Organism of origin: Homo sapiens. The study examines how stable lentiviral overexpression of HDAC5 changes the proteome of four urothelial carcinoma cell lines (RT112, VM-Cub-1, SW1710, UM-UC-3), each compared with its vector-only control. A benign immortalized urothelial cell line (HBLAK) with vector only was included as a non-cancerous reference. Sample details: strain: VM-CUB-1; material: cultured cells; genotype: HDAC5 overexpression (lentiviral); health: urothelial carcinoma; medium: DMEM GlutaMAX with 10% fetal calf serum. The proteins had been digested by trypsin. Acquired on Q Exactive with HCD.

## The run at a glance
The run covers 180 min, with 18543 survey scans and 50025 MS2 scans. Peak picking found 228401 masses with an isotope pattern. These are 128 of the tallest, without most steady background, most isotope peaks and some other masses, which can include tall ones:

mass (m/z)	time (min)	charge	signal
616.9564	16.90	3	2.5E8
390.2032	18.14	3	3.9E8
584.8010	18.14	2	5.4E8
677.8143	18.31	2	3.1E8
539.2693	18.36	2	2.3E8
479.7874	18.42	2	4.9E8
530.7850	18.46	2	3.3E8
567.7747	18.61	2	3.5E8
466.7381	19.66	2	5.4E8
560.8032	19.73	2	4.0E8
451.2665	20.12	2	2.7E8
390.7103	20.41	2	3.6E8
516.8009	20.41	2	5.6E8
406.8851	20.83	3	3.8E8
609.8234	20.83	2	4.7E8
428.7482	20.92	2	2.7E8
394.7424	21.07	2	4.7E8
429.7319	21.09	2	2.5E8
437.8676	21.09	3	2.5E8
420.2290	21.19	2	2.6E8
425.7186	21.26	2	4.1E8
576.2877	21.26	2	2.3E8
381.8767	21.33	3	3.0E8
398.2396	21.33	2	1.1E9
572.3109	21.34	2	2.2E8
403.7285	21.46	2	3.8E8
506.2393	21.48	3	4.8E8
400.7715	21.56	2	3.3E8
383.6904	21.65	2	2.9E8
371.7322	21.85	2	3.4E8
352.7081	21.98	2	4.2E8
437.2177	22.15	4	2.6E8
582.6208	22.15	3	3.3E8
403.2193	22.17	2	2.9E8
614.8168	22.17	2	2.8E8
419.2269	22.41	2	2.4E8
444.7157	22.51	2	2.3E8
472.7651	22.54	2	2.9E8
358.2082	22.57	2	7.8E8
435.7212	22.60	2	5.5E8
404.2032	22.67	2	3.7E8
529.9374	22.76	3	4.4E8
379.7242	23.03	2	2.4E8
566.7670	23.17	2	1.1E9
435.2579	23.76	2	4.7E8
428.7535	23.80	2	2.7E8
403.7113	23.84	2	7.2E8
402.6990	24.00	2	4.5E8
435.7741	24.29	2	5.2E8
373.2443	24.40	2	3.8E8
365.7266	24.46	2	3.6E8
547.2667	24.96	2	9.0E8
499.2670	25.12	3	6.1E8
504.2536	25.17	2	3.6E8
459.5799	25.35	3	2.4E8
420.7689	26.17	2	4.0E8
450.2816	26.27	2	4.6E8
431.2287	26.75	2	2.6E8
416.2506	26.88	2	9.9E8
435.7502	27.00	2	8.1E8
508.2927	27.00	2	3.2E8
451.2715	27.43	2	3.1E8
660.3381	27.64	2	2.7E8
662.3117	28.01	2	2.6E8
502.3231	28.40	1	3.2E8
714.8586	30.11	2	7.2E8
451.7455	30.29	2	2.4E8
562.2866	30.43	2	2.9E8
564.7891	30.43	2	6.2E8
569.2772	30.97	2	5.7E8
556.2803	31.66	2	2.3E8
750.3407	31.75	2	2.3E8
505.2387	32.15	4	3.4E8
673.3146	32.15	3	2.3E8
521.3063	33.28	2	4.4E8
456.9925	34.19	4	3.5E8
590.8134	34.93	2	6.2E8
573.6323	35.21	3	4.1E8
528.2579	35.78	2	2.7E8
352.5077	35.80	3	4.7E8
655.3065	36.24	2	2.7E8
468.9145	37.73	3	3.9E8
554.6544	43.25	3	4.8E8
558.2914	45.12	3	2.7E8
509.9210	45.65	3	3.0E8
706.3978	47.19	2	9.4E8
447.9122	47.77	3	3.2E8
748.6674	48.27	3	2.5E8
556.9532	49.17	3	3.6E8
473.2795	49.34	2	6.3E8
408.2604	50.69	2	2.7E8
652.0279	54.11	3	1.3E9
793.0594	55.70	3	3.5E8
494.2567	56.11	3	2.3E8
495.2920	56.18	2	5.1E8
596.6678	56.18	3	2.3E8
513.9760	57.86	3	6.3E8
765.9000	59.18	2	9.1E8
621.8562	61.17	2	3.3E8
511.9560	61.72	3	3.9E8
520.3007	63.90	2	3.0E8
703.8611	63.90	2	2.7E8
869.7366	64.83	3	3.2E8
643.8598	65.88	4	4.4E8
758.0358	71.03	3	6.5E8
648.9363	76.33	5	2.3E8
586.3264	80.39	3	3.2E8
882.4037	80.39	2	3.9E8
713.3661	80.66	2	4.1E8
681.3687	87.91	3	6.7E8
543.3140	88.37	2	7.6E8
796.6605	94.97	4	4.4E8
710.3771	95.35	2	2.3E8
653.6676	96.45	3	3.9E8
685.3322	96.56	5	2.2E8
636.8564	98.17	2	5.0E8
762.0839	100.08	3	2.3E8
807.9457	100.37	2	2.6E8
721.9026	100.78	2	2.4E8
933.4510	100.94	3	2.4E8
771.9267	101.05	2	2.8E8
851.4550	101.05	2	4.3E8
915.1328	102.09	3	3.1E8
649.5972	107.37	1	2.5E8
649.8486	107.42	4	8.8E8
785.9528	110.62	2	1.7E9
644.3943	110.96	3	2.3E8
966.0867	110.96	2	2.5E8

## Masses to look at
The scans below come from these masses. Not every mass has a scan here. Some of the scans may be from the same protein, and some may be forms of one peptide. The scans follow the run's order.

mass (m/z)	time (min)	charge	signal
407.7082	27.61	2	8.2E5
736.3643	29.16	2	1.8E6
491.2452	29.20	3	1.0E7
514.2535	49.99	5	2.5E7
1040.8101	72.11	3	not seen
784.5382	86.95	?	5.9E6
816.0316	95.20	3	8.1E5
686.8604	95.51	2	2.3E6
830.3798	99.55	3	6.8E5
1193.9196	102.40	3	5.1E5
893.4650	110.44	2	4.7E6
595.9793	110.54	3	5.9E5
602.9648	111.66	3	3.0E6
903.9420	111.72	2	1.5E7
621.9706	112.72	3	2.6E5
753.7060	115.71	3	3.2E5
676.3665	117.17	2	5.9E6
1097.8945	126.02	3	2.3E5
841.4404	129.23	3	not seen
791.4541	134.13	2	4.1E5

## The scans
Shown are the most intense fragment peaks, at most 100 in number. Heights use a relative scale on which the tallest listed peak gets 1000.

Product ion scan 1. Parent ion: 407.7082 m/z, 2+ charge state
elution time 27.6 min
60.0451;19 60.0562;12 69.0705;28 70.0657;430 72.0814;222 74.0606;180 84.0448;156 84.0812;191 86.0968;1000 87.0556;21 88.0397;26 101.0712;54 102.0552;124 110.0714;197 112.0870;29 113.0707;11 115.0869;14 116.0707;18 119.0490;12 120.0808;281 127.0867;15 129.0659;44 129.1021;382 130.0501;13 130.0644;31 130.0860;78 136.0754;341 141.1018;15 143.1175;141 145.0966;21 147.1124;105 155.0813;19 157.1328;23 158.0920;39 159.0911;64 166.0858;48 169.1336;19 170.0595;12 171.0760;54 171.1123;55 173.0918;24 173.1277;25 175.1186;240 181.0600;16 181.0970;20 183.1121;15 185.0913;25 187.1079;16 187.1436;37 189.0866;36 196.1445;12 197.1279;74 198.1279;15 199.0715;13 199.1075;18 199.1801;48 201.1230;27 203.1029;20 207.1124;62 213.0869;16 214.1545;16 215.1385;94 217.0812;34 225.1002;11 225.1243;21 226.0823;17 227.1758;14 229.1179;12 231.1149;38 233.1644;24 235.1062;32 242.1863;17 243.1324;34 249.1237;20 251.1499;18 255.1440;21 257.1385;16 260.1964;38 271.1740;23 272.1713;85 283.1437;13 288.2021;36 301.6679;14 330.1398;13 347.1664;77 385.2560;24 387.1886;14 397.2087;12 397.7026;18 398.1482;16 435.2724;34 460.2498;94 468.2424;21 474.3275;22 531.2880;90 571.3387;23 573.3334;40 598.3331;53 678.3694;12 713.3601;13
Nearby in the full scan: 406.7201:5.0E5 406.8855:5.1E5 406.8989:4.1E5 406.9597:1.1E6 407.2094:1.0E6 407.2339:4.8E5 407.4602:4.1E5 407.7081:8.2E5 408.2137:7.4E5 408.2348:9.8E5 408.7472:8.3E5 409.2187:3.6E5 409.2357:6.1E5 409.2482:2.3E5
Best hit: QPELGDR 0.70; or something else 0.30
Fragment ions: 175.12 = y1 +R; 347.17 = y3 +GD; 460.25 = y4 +L; 468.24 = b4; 158.09 = y1-NH3; 330.14 = y3-NH3; 101.07 = a1; 397.21 = int PELG; 70.07 = imm(P); 84.04 = imm(E-H2O); 86.10 = imm(L/I); 88.04 = imm(D); 102.06 = imm(E); 112.09 = imm(R-NH3)

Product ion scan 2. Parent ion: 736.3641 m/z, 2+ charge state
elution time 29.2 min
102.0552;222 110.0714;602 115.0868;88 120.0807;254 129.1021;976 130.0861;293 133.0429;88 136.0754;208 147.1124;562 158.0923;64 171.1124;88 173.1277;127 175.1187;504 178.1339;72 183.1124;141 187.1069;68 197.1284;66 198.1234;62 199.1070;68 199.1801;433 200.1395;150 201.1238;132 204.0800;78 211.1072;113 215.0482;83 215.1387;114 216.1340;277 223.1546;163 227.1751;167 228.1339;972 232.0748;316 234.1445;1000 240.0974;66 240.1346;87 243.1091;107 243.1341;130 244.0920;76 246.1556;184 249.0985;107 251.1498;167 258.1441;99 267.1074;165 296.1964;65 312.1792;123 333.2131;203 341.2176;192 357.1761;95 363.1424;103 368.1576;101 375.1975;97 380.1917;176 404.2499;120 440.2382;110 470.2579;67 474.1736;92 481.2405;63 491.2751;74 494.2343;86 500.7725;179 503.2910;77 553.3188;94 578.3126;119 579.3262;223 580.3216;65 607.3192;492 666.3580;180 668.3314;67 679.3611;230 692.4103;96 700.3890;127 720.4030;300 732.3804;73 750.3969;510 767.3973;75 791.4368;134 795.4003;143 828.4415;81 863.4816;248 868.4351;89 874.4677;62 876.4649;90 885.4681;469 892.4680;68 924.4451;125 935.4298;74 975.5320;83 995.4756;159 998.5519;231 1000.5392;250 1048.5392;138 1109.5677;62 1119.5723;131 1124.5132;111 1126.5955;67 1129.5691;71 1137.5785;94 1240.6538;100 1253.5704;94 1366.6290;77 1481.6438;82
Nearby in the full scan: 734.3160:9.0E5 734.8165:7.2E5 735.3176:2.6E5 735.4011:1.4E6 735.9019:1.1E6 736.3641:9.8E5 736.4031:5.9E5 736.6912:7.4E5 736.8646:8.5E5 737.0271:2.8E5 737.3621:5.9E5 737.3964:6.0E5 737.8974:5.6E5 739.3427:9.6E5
Best hit: AC[Carbamidomethyl]NQLGQFLQHR 0.99
Fragment ions: 175.12 = y1 +R; 312.18 = y2 +H; 440.24 = y3 +Q; 553.32 = y4 +L; 700.39 = y5 +F; 828.44 = y6 +Q; 885.47 = y7 +G; 998.55 = y8 +L; 1240.65 = y10 +NQ; 232.07 = b2 +AC[Carbamidomethyl]; 474.17 = b4 +NQ; 158.09 = y1-NH3; 868.44 = y7-NH3; 204.08 = a2; 110.07 = imm(H); 120.08 = imm(F); 133.04 = imm(C(cam))
Probably co-isolated: LNLEHIATSSAVSK, charge 2, m/z 735.40; its peaks: 147.11 = y1; 228.13 = b2; 234.14 = y2; 333.21 = y3; 341.22 = b3; 404.25 = y4; 470.26 = b4; 578.31 = y6; 607.32 = b5; 679.36 = y7; 720.40 = b6; 750.40 = y8; 791.44 = b7; 863.48 = y9; 1000.54 = y10

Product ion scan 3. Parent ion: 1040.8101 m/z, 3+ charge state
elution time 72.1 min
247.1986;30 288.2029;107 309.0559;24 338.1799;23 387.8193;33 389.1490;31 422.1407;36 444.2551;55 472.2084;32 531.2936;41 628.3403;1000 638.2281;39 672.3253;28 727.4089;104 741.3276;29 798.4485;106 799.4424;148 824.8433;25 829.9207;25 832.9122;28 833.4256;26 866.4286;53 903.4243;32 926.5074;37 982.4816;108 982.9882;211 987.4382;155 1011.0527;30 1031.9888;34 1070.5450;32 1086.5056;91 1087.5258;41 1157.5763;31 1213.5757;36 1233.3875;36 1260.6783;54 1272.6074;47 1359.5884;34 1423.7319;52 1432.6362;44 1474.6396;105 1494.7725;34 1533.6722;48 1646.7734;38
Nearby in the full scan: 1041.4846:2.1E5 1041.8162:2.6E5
Best hit: GREETVAEDVC[Carbamidomethyl]IDLTC[Carbamidomethyl]DSGSQAVPSPATR 0.99
Fragment ions: 444.26 = y4; 531.29 = y5 +S; 628.34 = y6 +P; 727.41 = y7 +V; 798.45 = y8 +A; 926.51 = y9 +Q; 1070.55 = y11 +GS; 1157.58 = y12 +S; 1272.61 = y13 +D; 1432.64 = y14 +C[Carbamidomethyl]; 1533.67 = y15 +T; 1646.77 = y16 +L; 472.21 = b4; 672.33 = b6 +TV; 987.44 = b9 +AED; 1086.51 = b10 +V; 1474.64 = b13 +C[Carbamidomethyl]ID; 389.15 = int C[Carbamidomethyl]ID

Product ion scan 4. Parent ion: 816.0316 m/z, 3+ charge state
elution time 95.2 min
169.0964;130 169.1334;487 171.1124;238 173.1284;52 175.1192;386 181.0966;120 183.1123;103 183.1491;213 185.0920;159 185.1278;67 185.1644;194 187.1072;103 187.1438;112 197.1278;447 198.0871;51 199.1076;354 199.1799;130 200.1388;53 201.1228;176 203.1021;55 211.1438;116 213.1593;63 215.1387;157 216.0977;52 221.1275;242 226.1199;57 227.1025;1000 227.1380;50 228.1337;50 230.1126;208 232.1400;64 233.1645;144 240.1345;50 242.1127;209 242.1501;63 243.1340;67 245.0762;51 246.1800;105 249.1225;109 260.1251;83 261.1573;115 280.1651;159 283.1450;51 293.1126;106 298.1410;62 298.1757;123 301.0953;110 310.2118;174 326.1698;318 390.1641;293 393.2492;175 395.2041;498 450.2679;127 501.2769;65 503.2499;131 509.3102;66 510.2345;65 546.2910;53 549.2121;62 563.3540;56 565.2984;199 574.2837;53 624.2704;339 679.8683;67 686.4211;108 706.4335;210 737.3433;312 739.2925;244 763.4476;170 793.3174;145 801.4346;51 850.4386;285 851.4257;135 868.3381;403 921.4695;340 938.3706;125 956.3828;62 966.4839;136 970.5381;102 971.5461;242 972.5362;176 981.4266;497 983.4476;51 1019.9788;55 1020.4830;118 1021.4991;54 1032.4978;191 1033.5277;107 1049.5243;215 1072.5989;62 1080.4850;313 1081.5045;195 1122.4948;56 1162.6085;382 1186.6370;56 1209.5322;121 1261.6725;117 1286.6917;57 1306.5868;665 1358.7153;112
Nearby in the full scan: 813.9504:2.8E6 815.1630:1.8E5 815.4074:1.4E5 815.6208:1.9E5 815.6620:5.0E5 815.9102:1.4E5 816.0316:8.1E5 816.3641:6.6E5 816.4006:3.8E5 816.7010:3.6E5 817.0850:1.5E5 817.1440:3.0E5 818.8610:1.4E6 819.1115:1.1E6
Best hit: TFC[Carbamidomethyl]GTPEYLAPEVLEDNDYGR 0.99
Fragment ions: 175.12 = y1 +R; 232.14 = y2 +G; 395.20 = y3 +Y; 510.23 = y4 +D; 624.27 = y5 +N; 739.29 = y6 +D; 868.34 = y7 +E; 981.43 = y8 +L; 1080.49 = y9 +V; 1209.53 = y10 +E; 1306.59 = y11 +P; 249.12 = b2 +TF; 793.32 = b7; 956.38 = b8 +Y; 737.34 = y13-NH3²⁺; 549.21 = b5-H2O; 938.37 = b8-H2O; 1122.49 = b10-H2O; 221.13 = a2; 298.14 = int APE; 326.17 = int PEV; 390.16 = int PEY; 503.25 = int PEYL; 574.28 = int PEYLA
Probably co-isolated: LGTPVLQALGDGDFVK, charge 2, m/z 815.44; its peaks: 171.11 = b2; 246.18 = y2; 393.25 = y3; 565.30 = y5; 921.47 = y9; 1049.52 = y10; 1162.61 = y11; 1261.67 = y12

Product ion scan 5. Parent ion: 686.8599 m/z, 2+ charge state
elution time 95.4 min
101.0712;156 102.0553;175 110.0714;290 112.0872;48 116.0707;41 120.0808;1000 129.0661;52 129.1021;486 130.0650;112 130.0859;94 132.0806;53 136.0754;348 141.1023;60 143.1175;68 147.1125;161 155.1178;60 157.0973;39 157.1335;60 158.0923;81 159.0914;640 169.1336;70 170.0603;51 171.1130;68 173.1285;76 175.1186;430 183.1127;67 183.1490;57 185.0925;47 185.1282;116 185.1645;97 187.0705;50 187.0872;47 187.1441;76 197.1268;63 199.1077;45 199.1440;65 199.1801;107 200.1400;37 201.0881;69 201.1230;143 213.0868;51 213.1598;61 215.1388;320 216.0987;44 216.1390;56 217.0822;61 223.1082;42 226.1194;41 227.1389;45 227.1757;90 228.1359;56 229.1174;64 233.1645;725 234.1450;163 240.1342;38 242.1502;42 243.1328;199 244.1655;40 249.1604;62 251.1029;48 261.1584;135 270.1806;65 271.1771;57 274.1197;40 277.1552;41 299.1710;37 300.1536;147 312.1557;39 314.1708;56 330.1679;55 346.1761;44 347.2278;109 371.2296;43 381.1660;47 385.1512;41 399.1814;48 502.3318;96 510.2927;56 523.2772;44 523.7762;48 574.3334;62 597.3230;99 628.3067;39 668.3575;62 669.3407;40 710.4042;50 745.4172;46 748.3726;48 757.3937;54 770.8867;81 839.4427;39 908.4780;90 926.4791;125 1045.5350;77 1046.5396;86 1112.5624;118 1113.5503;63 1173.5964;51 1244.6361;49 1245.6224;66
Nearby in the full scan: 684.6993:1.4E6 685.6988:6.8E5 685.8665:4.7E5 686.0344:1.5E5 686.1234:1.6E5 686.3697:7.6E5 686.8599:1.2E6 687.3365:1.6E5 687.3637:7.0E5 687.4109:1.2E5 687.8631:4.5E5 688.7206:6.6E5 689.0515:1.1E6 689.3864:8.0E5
Best hit: FIWSEISYLSK 0.99
Fragment ions: 147.11 = y1 +K; 234.15 = y2 +S; 347.23 = y3 +L; 510.29 = y4 +Y; 597.32 = y5 +S; 299.17 = y5²⁺; 710.40 = y6 +I; 839.44 = y7 +E; 926.48 = y8 +S; 1112.56 = y9 +W; 261.16 = b2 +FI; 129.10 = y1-H2O; 130.09 = y1-NH3; 908.48 = y8-H2O; 233.16 = a2; 312.16 = int SEI-H2O; 330.17 = int SEI; 102.06 = imm(E); 120.08 = imm(F); 136.08 = imm(Y); 159.09 = imm(W)

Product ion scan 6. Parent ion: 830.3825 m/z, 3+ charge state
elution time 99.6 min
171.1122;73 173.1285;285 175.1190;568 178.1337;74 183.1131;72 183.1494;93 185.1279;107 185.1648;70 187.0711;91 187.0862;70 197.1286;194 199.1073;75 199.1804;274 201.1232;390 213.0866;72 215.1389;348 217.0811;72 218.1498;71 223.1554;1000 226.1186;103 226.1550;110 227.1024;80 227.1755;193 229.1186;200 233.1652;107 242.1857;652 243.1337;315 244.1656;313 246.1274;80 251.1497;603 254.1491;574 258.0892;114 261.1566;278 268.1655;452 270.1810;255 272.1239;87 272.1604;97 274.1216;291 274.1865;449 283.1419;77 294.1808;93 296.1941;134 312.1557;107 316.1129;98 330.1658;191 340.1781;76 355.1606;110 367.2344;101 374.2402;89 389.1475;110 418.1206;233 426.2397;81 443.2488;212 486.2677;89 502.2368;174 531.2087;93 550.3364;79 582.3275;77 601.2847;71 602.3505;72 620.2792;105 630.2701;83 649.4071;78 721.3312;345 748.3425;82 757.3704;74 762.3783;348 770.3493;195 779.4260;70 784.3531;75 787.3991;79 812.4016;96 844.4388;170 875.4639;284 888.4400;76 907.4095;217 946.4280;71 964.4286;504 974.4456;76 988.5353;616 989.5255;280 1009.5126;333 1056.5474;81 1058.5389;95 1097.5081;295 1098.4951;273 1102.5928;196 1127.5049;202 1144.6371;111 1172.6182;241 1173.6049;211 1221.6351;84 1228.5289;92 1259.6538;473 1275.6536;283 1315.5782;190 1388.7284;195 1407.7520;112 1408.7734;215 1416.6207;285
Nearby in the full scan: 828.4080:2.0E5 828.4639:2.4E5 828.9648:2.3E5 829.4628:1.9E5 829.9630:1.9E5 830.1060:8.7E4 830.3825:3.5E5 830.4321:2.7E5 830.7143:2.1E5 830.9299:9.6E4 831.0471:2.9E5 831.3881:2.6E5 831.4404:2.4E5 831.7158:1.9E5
Best hit: [Carbamidomethyl]-LVSSPC[Carbamidomethyl]C[Carbamidomethyl]IVTSTYGWTANMER 0.85; or something else 0.15
Fragment ions: 175.12 = y1 +R; 620.28 = y5; 721.33 = y6 +T; 907.41 = y7 +W; 964.43 = y8 +G; 1127.50 = y9 +Y; 1228.53 = y10 +T; 1315.58 = y11 +S; 1416.62 = y12 +T; 171.11 = b1 +[Carbamidomethyl]-L; 270.18 = b2 +V; 974.45 = b8; 946.43 = y8-H2O; 426.24 = b4-H2O; 242.19 = a2

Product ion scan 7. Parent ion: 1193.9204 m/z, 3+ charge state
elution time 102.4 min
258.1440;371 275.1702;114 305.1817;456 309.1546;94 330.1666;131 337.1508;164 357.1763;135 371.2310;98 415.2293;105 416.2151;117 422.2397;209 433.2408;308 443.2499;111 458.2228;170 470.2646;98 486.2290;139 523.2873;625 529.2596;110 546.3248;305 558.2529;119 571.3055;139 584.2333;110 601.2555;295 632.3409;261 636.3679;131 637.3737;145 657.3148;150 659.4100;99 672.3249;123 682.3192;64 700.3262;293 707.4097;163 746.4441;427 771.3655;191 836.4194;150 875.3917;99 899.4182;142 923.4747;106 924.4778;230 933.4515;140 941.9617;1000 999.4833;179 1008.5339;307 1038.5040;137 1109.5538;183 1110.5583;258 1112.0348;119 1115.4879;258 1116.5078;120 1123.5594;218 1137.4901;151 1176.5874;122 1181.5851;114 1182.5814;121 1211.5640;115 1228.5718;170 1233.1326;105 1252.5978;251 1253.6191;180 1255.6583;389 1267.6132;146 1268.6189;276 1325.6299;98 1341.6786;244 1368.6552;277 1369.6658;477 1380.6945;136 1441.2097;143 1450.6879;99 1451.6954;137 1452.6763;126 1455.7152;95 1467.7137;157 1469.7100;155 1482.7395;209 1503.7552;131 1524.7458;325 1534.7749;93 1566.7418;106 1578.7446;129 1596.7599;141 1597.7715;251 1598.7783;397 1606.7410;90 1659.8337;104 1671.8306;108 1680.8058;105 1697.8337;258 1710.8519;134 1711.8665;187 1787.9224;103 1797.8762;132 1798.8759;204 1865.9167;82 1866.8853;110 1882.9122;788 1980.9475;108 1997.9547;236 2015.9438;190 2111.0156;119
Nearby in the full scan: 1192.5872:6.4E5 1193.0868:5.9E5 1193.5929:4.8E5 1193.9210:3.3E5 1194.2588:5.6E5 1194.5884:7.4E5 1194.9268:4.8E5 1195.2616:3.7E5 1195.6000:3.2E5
Best hit: NQKDDVAQTDLLQIDPNFGSKEDFDSLLQSAK 0.99
Fragment ions: 305.18 = y3 +SAK; 433.24 = y4 +Q; 546.32 = y5 +L; 659.41 = y6 +L; 746.44 = y7 +S; 1008.53 = y9 +FD; 1123.56 = y10 +D; 1252.60 = y11 +E; 1380.69 = y12 +K; 1467.71 = y13 +S; 1524.75 = y14 +G; 1671.83 = y15 +F; 836.42 = y15²⁺; 1882.91 = y17 +PN; 941.96 = y17²⁺; 1997.95 = y18 +D; 999.48 = y18²⁺; 2111.02 = y19 +I; 1176.59 = y21²⁺ +LQ; 1233.13 = y22²⁺ +L; 486.23 = b4; 601.26 = b5 +D; 700.33 = b6 +V; 771.37 = b7 +A; 899.42 = b8 +Q; 1115.49 = b10 +TD; 558.25 = b10²⁺; 1228.57 = b11 +L; 1341.68 = b12 +L; 1469.71 = b13 +Q; 1697.83 = b15 +ID; 415.23 = y4-H2O; 416.22 = y4-NH3; 422.24 = y8-H2O²⁺; 1450.69 = y13-NH3; 1865.92 = y17-NH3; 933.45 = y17-NH3²⁺; 1980.95 = y18-NH3; 1596.76 = y29-NH3²⁺; 584.23 = b5-NH3; 682.32 = b6-H2O; 1211.56 = b11-NH3; 1451.70 = b13-H2O; 1452.68 = b13-NH3; 1680.81 = b15-NH3; 330.17 = int TDL; 357.18 = int QID; 443.25 = int TDLL; 458.22 = int KDDV
Probably co-isolated: GSLLGC[Carbamidomethyl]SIDITSAADSEAITFQK, charge 2, m/z 1192.59; its peaks: 258.14 = b3; 275.17 = y2; 371.23 = b4; 523.29 = y4; 636.37 = y5; 707.41 = y6; 1038.50 = y9; 1267.61 = y12; 1368.66 = y13

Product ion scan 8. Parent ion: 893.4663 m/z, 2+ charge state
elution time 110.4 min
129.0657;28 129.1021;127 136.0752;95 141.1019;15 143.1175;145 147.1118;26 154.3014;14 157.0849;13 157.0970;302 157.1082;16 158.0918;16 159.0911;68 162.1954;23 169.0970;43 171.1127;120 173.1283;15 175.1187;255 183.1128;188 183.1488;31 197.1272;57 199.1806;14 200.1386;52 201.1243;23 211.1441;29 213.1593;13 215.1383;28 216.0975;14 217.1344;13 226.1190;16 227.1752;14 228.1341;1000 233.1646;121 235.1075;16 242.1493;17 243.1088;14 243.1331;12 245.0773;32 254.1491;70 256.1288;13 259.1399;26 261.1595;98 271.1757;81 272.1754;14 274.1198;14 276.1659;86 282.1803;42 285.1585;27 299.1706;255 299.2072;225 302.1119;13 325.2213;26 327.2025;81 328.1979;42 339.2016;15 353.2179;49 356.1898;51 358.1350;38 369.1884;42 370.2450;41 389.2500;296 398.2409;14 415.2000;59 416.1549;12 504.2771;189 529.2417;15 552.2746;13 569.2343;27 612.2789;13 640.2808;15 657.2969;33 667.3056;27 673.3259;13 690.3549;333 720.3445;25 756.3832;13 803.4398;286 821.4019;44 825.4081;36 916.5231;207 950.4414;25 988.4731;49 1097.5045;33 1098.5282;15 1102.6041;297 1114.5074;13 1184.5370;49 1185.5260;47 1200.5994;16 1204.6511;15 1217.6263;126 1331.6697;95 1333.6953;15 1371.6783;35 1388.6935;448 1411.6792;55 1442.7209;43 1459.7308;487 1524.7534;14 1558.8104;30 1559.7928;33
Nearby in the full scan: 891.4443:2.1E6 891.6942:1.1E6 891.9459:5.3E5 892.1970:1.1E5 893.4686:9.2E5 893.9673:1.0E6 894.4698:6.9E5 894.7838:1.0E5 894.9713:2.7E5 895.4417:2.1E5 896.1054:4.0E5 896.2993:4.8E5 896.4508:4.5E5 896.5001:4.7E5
Best hit: VGAVAGNDWLIWDITR 0.99
Fragment ions: 175.12 = y1 +R; 276.17 = y2 +T; 389.25 = y3 +I; 504.28 = y4 +D; 690.35 = y5 +W; 803.44 = y6 +I; 916.52 = y7 +L; 1102.60 = y8 +W; 1217.63 = y9 +D; 1331.67 = y10 +N; 1388.69 = y11 +G; 1459.73 = y12 +A; 1558.81 = y13 +V; 157.10 = b2 +VG; 228.13 = b3 +A; 327.20 = b4 +V; 398.24 = b5 +A; 157.11 = y1-H2O; 158.09 = y1-NH3; 259.14 = y2-NH3; 673.33 = y5-NH3; 1200.60 = y9-NH3; 1371.68 = y11-NH3; 552.27 = b7-NH3; 667.31 = b8-NH3; 129.10 = a2; 200.14 = a3; 299.21 = a4; 370.25 = a5; 129.07 = int GA; 143.12 = int AV-CO; 171.11 = int AV; 197.13 = int IT-H2O; 199.18 = int LI-CO; 215.14 = int IT; 227.18 = int LI; 242.15 = int AVA; 243.11 = int AGN; 274.12 = int DW-CO; 299.17 = int GAVA; 302.11 = int DW; 358.14 = int AGND; 415.20 = int DWL; 416.15 = int NDW; 529.24 = int NDWL; 159.09 = imm(W)

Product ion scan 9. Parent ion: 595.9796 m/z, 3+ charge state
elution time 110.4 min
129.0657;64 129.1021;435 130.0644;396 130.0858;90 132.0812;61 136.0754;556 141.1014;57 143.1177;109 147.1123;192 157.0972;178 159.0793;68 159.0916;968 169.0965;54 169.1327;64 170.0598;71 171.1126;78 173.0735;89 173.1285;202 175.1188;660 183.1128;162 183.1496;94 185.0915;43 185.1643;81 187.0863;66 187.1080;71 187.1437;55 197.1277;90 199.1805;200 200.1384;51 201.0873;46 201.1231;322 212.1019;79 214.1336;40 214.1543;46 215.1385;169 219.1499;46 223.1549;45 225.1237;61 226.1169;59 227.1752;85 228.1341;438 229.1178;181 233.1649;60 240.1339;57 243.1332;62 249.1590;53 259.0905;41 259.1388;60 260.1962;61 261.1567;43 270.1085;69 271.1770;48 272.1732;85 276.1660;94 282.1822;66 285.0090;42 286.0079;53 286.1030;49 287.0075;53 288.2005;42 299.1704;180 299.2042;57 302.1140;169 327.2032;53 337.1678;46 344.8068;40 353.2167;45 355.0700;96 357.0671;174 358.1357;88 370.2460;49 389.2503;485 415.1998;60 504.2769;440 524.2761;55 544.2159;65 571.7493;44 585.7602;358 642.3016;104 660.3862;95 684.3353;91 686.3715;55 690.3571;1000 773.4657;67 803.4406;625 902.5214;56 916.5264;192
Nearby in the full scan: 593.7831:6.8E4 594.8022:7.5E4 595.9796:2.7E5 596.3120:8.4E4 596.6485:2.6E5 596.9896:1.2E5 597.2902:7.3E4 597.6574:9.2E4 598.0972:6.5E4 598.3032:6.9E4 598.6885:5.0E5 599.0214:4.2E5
The same neutral mass as scan 8, in a different charge state and at about the same time. The peaks in common include that scan's b4, y1, y2, y3, y4, y5, y6 and y7.
Best hit: VGAVAGNDWLIWDITR 0.99
Fragment ions: 175.12 = y1 +R; 276.17 = y2 +T; 389.25 = y3 +I; 504.28 = y4 +D; 690.36 = y5 +W; 803.44 = y6 +I; 916.53 = y7 +L; 157.10 = b2 +VG; 228.13 = b3 +A; 327.20 = b4 +V; 684.34 = b8; 259.14 = y2-NH3; 337.17 = y5-NH3²⁺; 129.10 = a2; 200.14 = a3; 129.07 = int GA; 143.12 = int AV-CO; 171.11 = int AV; 187.14 = int IT-CO; 197.13 = int IT-H2O; 199.18 = int LI-CO; 201.12 = int DI-CO; 215.14 = int IT; 227.18 = int LI; 229.12 = int DI; 299.17 = int GAVA; 302.11 = int DW; 358.14 = int AGND; 415.20 = int DWL; 159.09 = imm(W)

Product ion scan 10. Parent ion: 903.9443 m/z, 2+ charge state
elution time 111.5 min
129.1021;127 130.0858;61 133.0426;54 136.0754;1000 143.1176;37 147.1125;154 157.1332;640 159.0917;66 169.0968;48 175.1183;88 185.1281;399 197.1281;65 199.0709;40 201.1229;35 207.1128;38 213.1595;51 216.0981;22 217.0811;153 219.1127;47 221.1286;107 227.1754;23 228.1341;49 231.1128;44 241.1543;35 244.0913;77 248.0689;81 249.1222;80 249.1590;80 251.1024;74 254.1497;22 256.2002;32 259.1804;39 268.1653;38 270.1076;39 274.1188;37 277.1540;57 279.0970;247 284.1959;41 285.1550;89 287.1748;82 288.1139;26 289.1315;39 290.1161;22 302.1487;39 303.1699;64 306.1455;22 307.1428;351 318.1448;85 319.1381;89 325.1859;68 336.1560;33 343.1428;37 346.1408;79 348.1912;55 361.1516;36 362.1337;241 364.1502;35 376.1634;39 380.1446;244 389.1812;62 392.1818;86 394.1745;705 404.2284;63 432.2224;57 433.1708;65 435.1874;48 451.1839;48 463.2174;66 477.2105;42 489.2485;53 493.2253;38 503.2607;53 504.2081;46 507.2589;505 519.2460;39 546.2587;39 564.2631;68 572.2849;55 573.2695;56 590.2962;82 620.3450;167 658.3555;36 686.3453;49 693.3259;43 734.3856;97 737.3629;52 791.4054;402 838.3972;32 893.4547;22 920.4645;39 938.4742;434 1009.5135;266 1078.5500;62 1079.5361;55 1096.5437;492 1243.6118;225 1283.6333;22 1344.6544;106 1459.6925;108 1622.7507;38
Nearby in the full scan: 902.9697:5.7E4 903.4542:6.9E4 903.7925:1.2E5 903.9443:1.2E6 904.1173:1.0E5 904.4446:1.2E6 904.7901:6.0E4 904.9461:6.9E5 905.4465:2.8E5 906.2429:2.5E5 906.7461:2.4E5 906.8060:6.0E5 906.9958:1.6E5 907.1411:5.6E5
Best hit: ALYDTFSAFGNILSC[Carbamidomethyl]K 0.99
Fragment ions: 147.11 = y1 +K; 307.14 = y2 +C[Carbamidomethyl]; 394.17 = y3 +S; 507.26 = y4 +L; 620.35 = y5 +I; 734.39 = y6 +N; 791.41 = y7 +G; 938.47 = y8 +F; 1009.51 = y9 +A; 1096.54 = y10 +S; 1243.61 = y11 +F; 1344.65 = y12 +T; 1459.69 = y13 +D; 1622.75 = y14 +Y; 185.13 = b2 +AL; 348.19 = b3 +Y; 463.22 = b4 +D; 564.26 = b5 +T; 129.10 = y1-H2O; 130.09 = y1-NH3; 289.13 = y2-H2O; 290.12 = y2-NH3; 376.16 = y3-H2O; 489.25 = y4-H2O; 920.46 = y8-H2O; 546.26 = b5-H2O; 693.33 = b6-H2O; 157.13 = a2; 199.07 = int DT-H2O; 201.12 = int LS; 217.08 = int DT; 219.11 = int AF; 221.13 = int TF-CO; 227.18 = int IL; 228.13 = int NI; 231.11 = int TF-H2O; 248.07 = int SC[Carbamidomethyl]; 249.12 = int TF; 249.16 = int LY-CO; 251.10 = int YD-CO; 277.15 = int LY; 279.10 = int YD; 285.16 = int GNI; 306.15 = int FSA; 318.14 = int TFS-H2O; 319.14 = int FGN; 336.16 = int TFS; 343.14 = int LSC[Carbamidomethyl]-H2O; 346.14 = int DTF-H2O; 361.15 = int LSC[Carbamidomethyl]; 362.13 = int YDT-H2O; 364.15 = int DTF; 380.14 = int YDT; 392.18 = int LYD; 432.22 = int FGNI; 451.18 = int DTFS; 493.23 = int LYDT; 133.04 = imm(C(cam)); 136.08 = imm(Y)

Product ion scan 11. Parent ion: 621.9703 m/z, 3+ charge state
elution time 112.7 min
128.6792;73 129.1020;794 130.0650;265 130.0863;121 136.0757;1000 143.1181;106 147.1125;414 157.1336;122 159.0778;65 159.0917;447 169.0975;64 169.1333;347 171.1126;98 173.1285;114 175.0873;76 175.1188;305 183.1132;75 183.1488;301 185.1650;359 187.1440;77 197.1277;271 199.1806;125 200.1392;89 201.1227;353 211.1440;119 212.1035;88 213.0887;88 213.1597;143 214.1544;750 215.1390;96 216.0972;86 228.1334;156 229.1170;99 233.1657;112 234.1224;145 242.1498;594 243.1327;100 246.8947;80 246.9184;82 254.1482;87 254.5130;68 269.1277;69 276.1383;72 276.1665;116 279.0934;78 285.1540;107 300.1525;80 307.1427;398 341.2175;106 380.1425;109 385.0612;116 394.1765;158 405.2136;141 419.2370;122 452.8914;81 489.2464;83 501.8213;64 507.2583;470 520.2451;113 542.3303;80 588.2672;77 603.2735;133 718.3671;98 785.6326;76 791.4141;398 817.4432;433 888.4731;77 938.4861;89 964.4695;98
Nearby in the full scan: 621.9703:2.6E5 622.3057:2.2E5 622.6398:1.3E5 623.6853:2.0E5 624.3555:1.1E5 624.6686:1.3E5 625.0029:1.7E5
Compared with scan 10, the neutral mass is about 57.02 Da heavier. Shared peaks include that scan's y1, y2, y3, y4, y7 and y8. Moved by the same mass: scan 10's b2 to 242.15, b3 to 405.21, b4 to 520.25.
Best hit: [Carbamidomethyl]-ALYDTFSAFGNILSC[Carbamidomethyl]K 0.75; or something else 0.25
Fragment ions: 147.11 = y1 +K; 307.14 = y2 +C[Carbamidomethyl]; 394.18 = y3 +S; 507.26 = y4 +L; 791.41 = y7 +GNI; 938.49 = y8 +F; 242.15 = b2 +[Carbamidomethyl]-AL; 405.21 = b3 +Y; 520.25 = b4 +D; 129.10 = y1-H2O; 130.09 = y1-NH3; 489.25 = y4-H2O; 603.27 = b5-H2O; 214.15 = a2; 285.15 = int GNI; 341.22 = int NIL; 380.14 = int YDT; 136.08 = imm(Y)

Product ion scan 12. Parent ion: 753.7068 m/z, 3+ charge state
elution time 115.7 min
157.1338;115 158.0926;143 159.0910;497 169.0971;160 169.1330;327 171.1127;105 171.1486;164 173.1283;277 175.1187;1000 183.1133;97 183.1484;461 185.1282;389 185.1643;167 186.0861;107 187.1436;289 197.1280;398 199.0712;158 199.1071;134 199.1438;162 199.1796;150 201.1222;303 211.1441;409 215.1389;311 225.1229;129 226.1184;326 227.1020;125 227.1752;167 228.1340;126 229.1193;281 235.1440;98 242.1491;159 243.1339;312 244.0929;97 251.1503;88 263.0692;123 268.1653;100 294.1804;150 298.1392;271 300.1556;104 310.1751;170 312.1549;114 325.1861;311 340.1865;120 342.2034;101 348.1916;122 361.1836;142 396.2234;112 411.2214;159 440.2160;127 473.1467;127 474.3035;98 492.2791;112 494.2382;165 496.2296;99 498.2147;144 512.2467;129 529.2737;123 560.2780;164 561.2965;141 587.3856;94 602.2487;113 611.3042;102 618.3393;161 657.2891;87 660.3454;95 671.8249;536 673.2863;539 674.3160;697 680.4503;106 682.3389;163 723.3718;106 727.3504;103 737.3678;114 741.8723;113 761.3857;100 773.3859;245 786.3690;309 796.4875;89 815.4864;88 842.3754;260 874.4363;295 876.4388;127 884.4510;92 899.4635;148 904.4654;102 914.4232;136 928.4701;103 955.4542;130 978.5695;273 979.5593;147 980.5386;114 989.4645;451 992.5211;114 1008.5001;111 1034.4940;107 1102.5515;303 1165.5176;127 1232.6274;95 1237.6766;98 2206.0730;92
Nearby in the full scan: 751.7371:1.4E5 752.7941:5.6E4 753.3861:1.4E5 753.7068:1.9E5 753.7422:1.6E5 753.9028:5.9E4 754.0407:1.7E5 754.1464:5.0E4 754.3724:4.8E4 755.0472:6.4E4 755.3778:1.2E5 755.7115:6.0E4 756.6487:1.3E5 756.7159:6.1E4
Best hit: M[Oxidation]DPLEAIQLELDTVNAQADR selected as M+1 0.99
Fragment ions: 175.12 = y1 +R; 361.18 = y3 +AD; 560.28 = y5 +AQ; 674.32 = y6 +N; 773.39 = y7 +V; 874.44 = y8 +T; 989.46 = y9 +D; 1102.55 = y10 +L; 263.07 = b2 +M[Oxidation]D; 602.25 = b5 +PLE; 673.29 = b6 +A; 786.37 = b7 +I; 914.42 = b8 +Q; 158.09 = y1-NH3; 657.29 = y6-NH3; 884.45 = y16-H2O²⁺; 199.07 = b2-CH4SO; 340.19 = int PLE; 411.22 = int PLEA

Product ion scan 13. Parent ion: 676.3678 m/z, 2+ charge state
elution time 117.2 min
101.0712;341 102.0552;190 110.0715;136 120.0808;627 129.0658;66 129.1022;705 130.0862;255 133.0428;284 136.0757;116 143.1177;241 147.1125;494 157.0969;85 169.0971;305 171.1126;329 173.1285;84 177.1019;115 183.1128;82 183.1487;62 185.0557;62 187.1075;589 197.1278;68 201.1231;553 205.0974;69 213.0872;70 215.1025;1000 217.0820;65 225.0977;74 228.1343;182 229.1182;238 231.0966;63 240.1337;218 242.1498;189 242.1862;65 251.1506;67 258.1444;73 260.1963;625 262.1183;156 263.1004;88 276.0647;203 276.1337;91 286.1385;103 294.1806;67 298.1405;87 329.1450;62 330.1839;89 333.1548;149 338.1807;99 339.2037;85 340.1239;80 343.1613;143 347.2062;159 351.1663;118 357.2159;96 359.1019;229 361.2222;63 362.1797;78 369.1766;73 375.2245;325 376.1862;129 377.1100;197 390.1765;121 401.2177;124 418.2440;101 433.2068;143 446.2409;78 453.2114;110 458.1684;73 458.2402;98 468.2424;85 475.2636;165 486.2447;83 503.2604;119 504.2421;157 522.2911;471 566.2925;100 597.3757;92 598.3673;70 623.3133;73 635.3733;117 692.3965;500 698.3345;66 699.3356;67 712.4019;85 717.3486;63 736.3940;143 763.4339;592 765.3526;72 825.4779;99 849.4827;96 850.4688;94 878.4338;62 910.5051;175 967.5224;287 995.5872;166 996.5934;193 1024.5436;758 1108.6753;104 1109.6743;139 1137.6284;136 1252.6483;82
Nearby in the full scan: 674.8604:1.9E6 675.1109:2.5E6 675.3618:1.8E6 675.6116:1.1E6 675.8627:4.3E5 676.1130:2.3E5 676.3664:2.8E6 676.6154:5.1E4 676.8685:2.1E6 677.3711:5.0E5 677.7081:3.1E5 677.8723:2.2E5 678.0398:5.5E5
Best hit: VDLGGFAGLFDLK 0.99
Fragment ions: 147.11 = y1 +K; 260.20 = y2 +L; 375.22 = y3 +D; 522.29 = y4 +F; 635.37 = y5 +L; 692.40 = y6 +G; 763.43 = y7 +A; 910.51 = y8 +F; 967.52 = y9 +G; 1024.54 = y10 +G; 1137.63 = y11 +L; 1252.65 = y12 +D; 215.10 = b2 +VD; 717.35 = b8; 129.10 = y1-H2O; 130.09 = y1-NH3; 242.19 = y2-H2O; 357.22 = y3-H2O; 475.26 = y9-H2O²⁺; 187.11 = a2; 101.07 = int AG-CO; 129.07 = int AG; 143.12 = int LG-CO; 171.11 = int LG; 177.10 = int GF-CO; 201.12 = int DL-CO; 205.10 = int GF; 228.13 = int LGG; 229.12 = int DL; 242.15 = int AGL; 262.12 = int GGF; 263.10 = int FD; 276.13 = int GFA; 286.14 = int DLG; 333.15 = int GGFA; 343.16 = int DLGG; 376.19 = int LFD; 433.21 = int GLFD; 120.08 = imm(F)

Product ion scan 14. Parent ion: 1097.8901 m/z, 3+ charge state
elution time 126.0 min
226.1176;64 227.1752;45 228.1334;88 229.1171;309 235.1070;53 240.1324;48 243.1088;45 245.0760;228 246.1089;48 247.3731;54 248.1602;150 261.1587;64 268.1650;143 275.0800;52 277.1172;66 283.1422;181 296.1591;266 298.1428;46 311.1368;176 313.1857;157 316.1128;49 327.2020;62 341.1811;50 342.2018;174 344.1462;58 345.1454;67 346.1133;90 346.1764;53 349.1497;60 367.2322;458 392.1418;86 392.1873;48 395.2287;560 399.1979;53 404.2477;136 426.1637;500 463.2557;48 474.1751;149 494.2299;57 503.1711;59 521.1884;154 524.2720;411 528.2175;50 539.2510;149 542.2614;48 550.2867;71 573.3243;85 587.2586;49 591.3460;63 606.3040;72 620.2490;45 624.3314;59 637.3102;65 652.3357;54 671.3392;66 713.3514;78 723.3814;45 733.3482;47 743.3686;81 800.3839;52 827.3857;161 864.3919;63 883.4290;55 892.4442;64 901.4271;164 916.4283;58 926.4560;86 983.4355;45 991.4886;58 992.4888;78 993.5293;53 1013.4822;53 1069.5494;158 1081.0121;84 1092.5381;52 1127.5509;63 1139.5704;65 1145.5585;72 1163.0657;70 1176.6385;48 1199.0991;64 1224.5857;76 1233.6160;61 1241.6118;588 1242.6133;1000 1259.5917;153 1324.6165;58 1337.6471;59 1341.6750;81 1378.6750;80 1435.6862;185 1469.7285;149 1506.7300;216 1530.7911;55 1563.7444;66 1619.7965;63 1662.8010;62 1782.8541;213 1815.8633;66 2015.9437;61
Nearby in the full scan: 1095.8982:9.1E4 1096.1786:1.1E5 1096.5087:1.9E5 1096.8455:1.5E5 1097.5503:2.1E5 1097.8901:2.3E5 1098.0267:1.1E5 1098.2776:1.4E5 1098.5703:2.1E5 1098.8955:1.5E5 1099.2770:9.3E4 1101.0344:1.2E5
Best hit: FYDLLAQQAILSLESEQVPLMSAHWC[Carbamidomethyl]LK selected as M+1 0.70; or FYDLLAQQAILSLESEQ[Deamidated]VPLMSAHWC[Carbamidomethyl]LK 0.10; or something else 0.20
Either deamidation, or the instrument picked a heavier isotope.
Fragment ions (top candidate): 606.30 = y4; 743.37 = y5 +H; 901.43 = y7 +SA; 1145.56 = y9 +LM; 1242.61 = y10 +P; 1341.68 = y11 +V; 671.34 = y11²⁺; 1469.73 = y12 +Q; 311.14 = b2 +FY; 426.16 = b3 +D; 539.25 = b4 +L; 652.34 = b5 +L; 723.38 = b6 +A; 399.20 = y6-NH3²⁺; 883.43 = y7-H2O; 1127.55 = y9-H2O; 1224.59 = y10-H2O; 1563.74 = b27-H2O²⁺; 283.14 = a2; 313.19 = int LAQ; 342.20 = int DLL; 637.31 = int PLMSAH

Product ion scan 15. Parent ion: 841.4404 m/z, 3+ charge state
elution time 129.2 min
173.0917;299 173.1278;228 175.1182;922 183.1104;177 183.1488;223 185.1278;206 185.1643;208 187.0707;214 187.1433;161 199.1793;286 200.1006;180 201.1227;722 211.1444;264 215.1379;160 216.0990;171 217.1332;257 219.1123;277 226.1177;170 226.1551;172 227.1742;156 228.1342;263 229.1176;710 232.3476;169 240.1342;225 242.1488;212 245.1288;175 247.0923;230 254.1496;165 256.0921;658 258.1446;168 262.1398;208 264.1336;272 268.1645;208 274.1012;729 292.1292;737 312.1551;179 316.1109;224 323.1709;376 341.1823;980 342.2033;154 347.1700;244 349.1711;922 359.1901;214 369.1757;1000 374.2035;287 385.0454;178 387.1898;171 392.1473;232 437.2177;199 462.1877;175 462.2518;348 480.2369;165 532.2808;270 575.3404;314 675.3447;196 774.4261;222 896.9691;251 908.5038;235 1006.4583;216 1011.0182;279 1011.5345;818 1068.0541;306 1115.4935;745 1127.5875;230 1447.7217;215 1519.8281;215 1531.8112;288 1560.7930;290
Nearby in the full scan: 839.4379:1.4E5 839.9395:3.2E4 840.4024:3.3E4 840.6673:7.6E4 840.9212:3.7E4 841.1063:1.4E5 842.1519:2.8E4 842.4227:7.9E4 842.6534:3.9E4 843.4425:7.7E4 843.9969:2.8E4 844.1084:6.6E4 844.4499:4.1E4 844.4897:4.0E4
Best hit: EGSIILDAIREYEEVEVLLSDK selected as M+2 0.90
Fragment ions: 262.14 = y2 +DK; 349.17 = y3 +S; 462.25 = y4 +L; 575.34 = y5 +L; 896.97 = y15²⁺; 1011.02 = y17²⁺ +LD; 187.07 = b2 +EG; 274.10 = b3 +S; 387.19 = b4 +I; 256.09 = b3-H2O; 369.18 = b4-H2O; 359.19 = a4; 240.13 = int GSI-H2O; 258.14 = int GSI; 342.20 = int ILD

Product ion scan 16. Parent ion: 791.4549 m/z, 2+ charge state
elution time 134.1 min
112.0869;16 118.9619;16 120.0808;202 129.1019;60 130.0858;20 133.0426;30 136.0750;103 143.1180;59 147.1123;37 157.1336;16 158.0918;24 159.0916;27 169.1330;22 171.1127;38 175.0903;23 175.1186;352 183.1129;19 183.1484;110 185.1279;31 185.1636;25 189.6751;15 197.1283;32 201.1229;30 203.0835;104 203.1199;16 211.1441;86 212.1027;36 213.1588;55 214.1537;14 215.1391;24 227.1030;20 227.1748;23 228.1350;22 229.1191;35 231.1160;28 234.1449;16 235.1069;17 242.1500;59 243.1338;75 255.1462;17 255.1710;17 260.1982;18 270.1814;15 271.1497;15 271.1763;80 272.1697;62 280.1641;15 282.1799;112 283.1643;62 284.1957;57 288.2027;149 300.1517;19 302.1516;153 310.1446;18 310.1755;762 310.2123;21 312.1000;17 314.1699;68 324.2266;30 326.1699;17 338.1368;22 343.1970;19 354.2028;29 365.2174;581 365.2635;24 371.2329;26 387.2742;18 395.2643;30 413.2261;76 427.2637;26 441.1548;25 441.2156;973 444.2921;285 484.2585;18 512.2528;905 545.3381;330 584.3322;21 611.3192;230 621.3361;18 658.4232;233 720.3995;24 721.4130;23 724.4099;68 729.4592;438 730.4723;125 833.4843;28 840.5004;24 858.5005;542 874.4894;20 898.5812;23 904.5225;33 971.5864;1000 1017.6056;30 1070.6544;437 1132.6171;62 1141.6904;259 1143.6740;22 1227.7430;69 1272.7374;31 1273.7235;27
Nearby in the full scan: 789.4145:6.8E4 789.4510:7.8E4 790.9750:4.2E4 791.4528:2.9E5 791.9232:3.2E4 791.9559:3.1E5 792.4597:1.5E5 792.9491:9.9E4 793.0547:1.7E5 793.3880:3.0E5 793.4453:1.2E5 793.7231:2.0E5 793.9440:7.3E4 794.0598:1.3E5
Best hit: [Gln->pyro-Glu]-QVVMAVLEALTGVLR 0.99
Fragment ions: 175.12 = y1 +R; 288.20 = y2 +L; 387.27 = y3 +V; 444.29 = y4 +G; 545.34 = y5 +T; 658.42 = y6 +L; 729.46 = y7 +A; 858.50 = y8 +E; 971.59 = y9 +L; 1070.65 = y10 +V; 1141.69 = y11 +A; 1272.74 = y12 +M; 310.18 = b3 +[Gln->pyro-Glu]-QVV; 441.22 = b4 +M; 512.25 = b5 +A; 611.32 = b6 +V; 724.41 = b7 +L; 158.09 = y1-NH3; 271.18 = y2-NH3; 427.26 = y4-NH3; 183.11 = a2; 282.18 = a3; 484.26 = a5; 143.12 = int AV-CO; 157.13 = int AL-CO; 171.11 = int AV; 175.09 = int MA-CO; 185.13 = int AL; 185.16 = int VL-CO; 197.13 = int LT-H2O; 203.08 = int MA; 203.12 = int VM-CO; 213.16 = int VL; 215.14 = int LT; 231.12 = int VM; 243.13 = int LE; 270.18 = int GVL; 284.20 = int AVL; 302.15 = int VMA; 314.17 = int LEA; 343.20 = int ALTG; 112.09 = imm(R-NH3)

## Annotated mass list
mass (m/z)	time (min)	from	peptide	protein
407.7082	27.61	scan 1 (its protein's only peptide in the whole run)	QPELGDR (uncertain)	ALMS1, if the peptide is right (rests on one peptide)
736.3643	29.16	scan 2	AC[Carbamidomethyl]NQLGQFLQHR	AP2A1 (or a close relative)
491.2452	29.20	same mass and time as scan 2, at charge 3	AC[Carbamidomethyl]NQLGQFLQHR	AP2A1 (or a close relative)
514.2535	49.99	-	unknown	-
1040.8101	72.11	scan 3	GREETVAEDVC[Carbamidomethyl]IDLTC[Carbamidomethyl]DSGSQAVPSPATR	TP53BP1
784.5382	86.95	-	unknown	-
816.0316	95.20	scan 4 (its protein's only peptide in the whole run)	TFC[Carbamidomethyl]GTPEYLAPEVLEDNDYGR	AKT2 (or a close relative) (rests on one peptide)
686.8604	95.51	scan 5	FIWSEISYLSK	MAN2A1
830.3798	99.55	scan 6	[Carbamidomethyl]-LVSSPC[Carbamidomethyl]C[Carbamidomethyl]IVTSTYGWTANMER	HSP90AB1
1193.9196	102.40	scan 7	NQKDDVAQTDLLQIDPNFGSKEDFDSLLQSAK	SLC3A2
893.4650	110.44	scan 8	VGAVAGNDWLIWDITR	NUP37
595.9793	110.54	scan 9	VGAVAGNDWLIWDITR	NUP37
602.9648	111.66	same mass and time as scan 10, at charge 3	ALYDTFSAFGNILSC[Carbamidomethyl]K	PABPC1 (or a close relative)
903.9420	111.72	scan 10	ALYDTFSAFGNILSC[Carbamidomethyl]K	PABPC1 (or a close relative)
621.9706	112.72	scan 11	[Carbamidomethyl]-ALYDTFSAFGNILSC[Carbamidomethyl]K (uncertain)	PABPC1 (or a close relative), if the peptide is right
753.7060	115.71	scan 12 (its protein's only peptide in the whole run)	M[Oxidation]DPLEAIQLELDTVNAQADR selected as M+1	TSPYL1 (rests on one peptide)
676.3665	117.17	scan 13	VDLGGFAGLFDLK	GART
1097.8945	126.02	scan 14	FYDLLAQQAILSLESEQVPLMSAHWC[Carbamidomethyl]LK selected as M+1 (uncertain)	NUP37, if the peptide is right
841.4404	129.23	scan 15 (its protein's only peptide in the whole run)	EGSIILDAIREYEEVEVLLSDK selected as M+2	EDEM3 (rests on one peptide)
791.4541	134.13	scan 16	[Gln->pyro-Glu]-QVVMAVLEALTGVLR	IPO4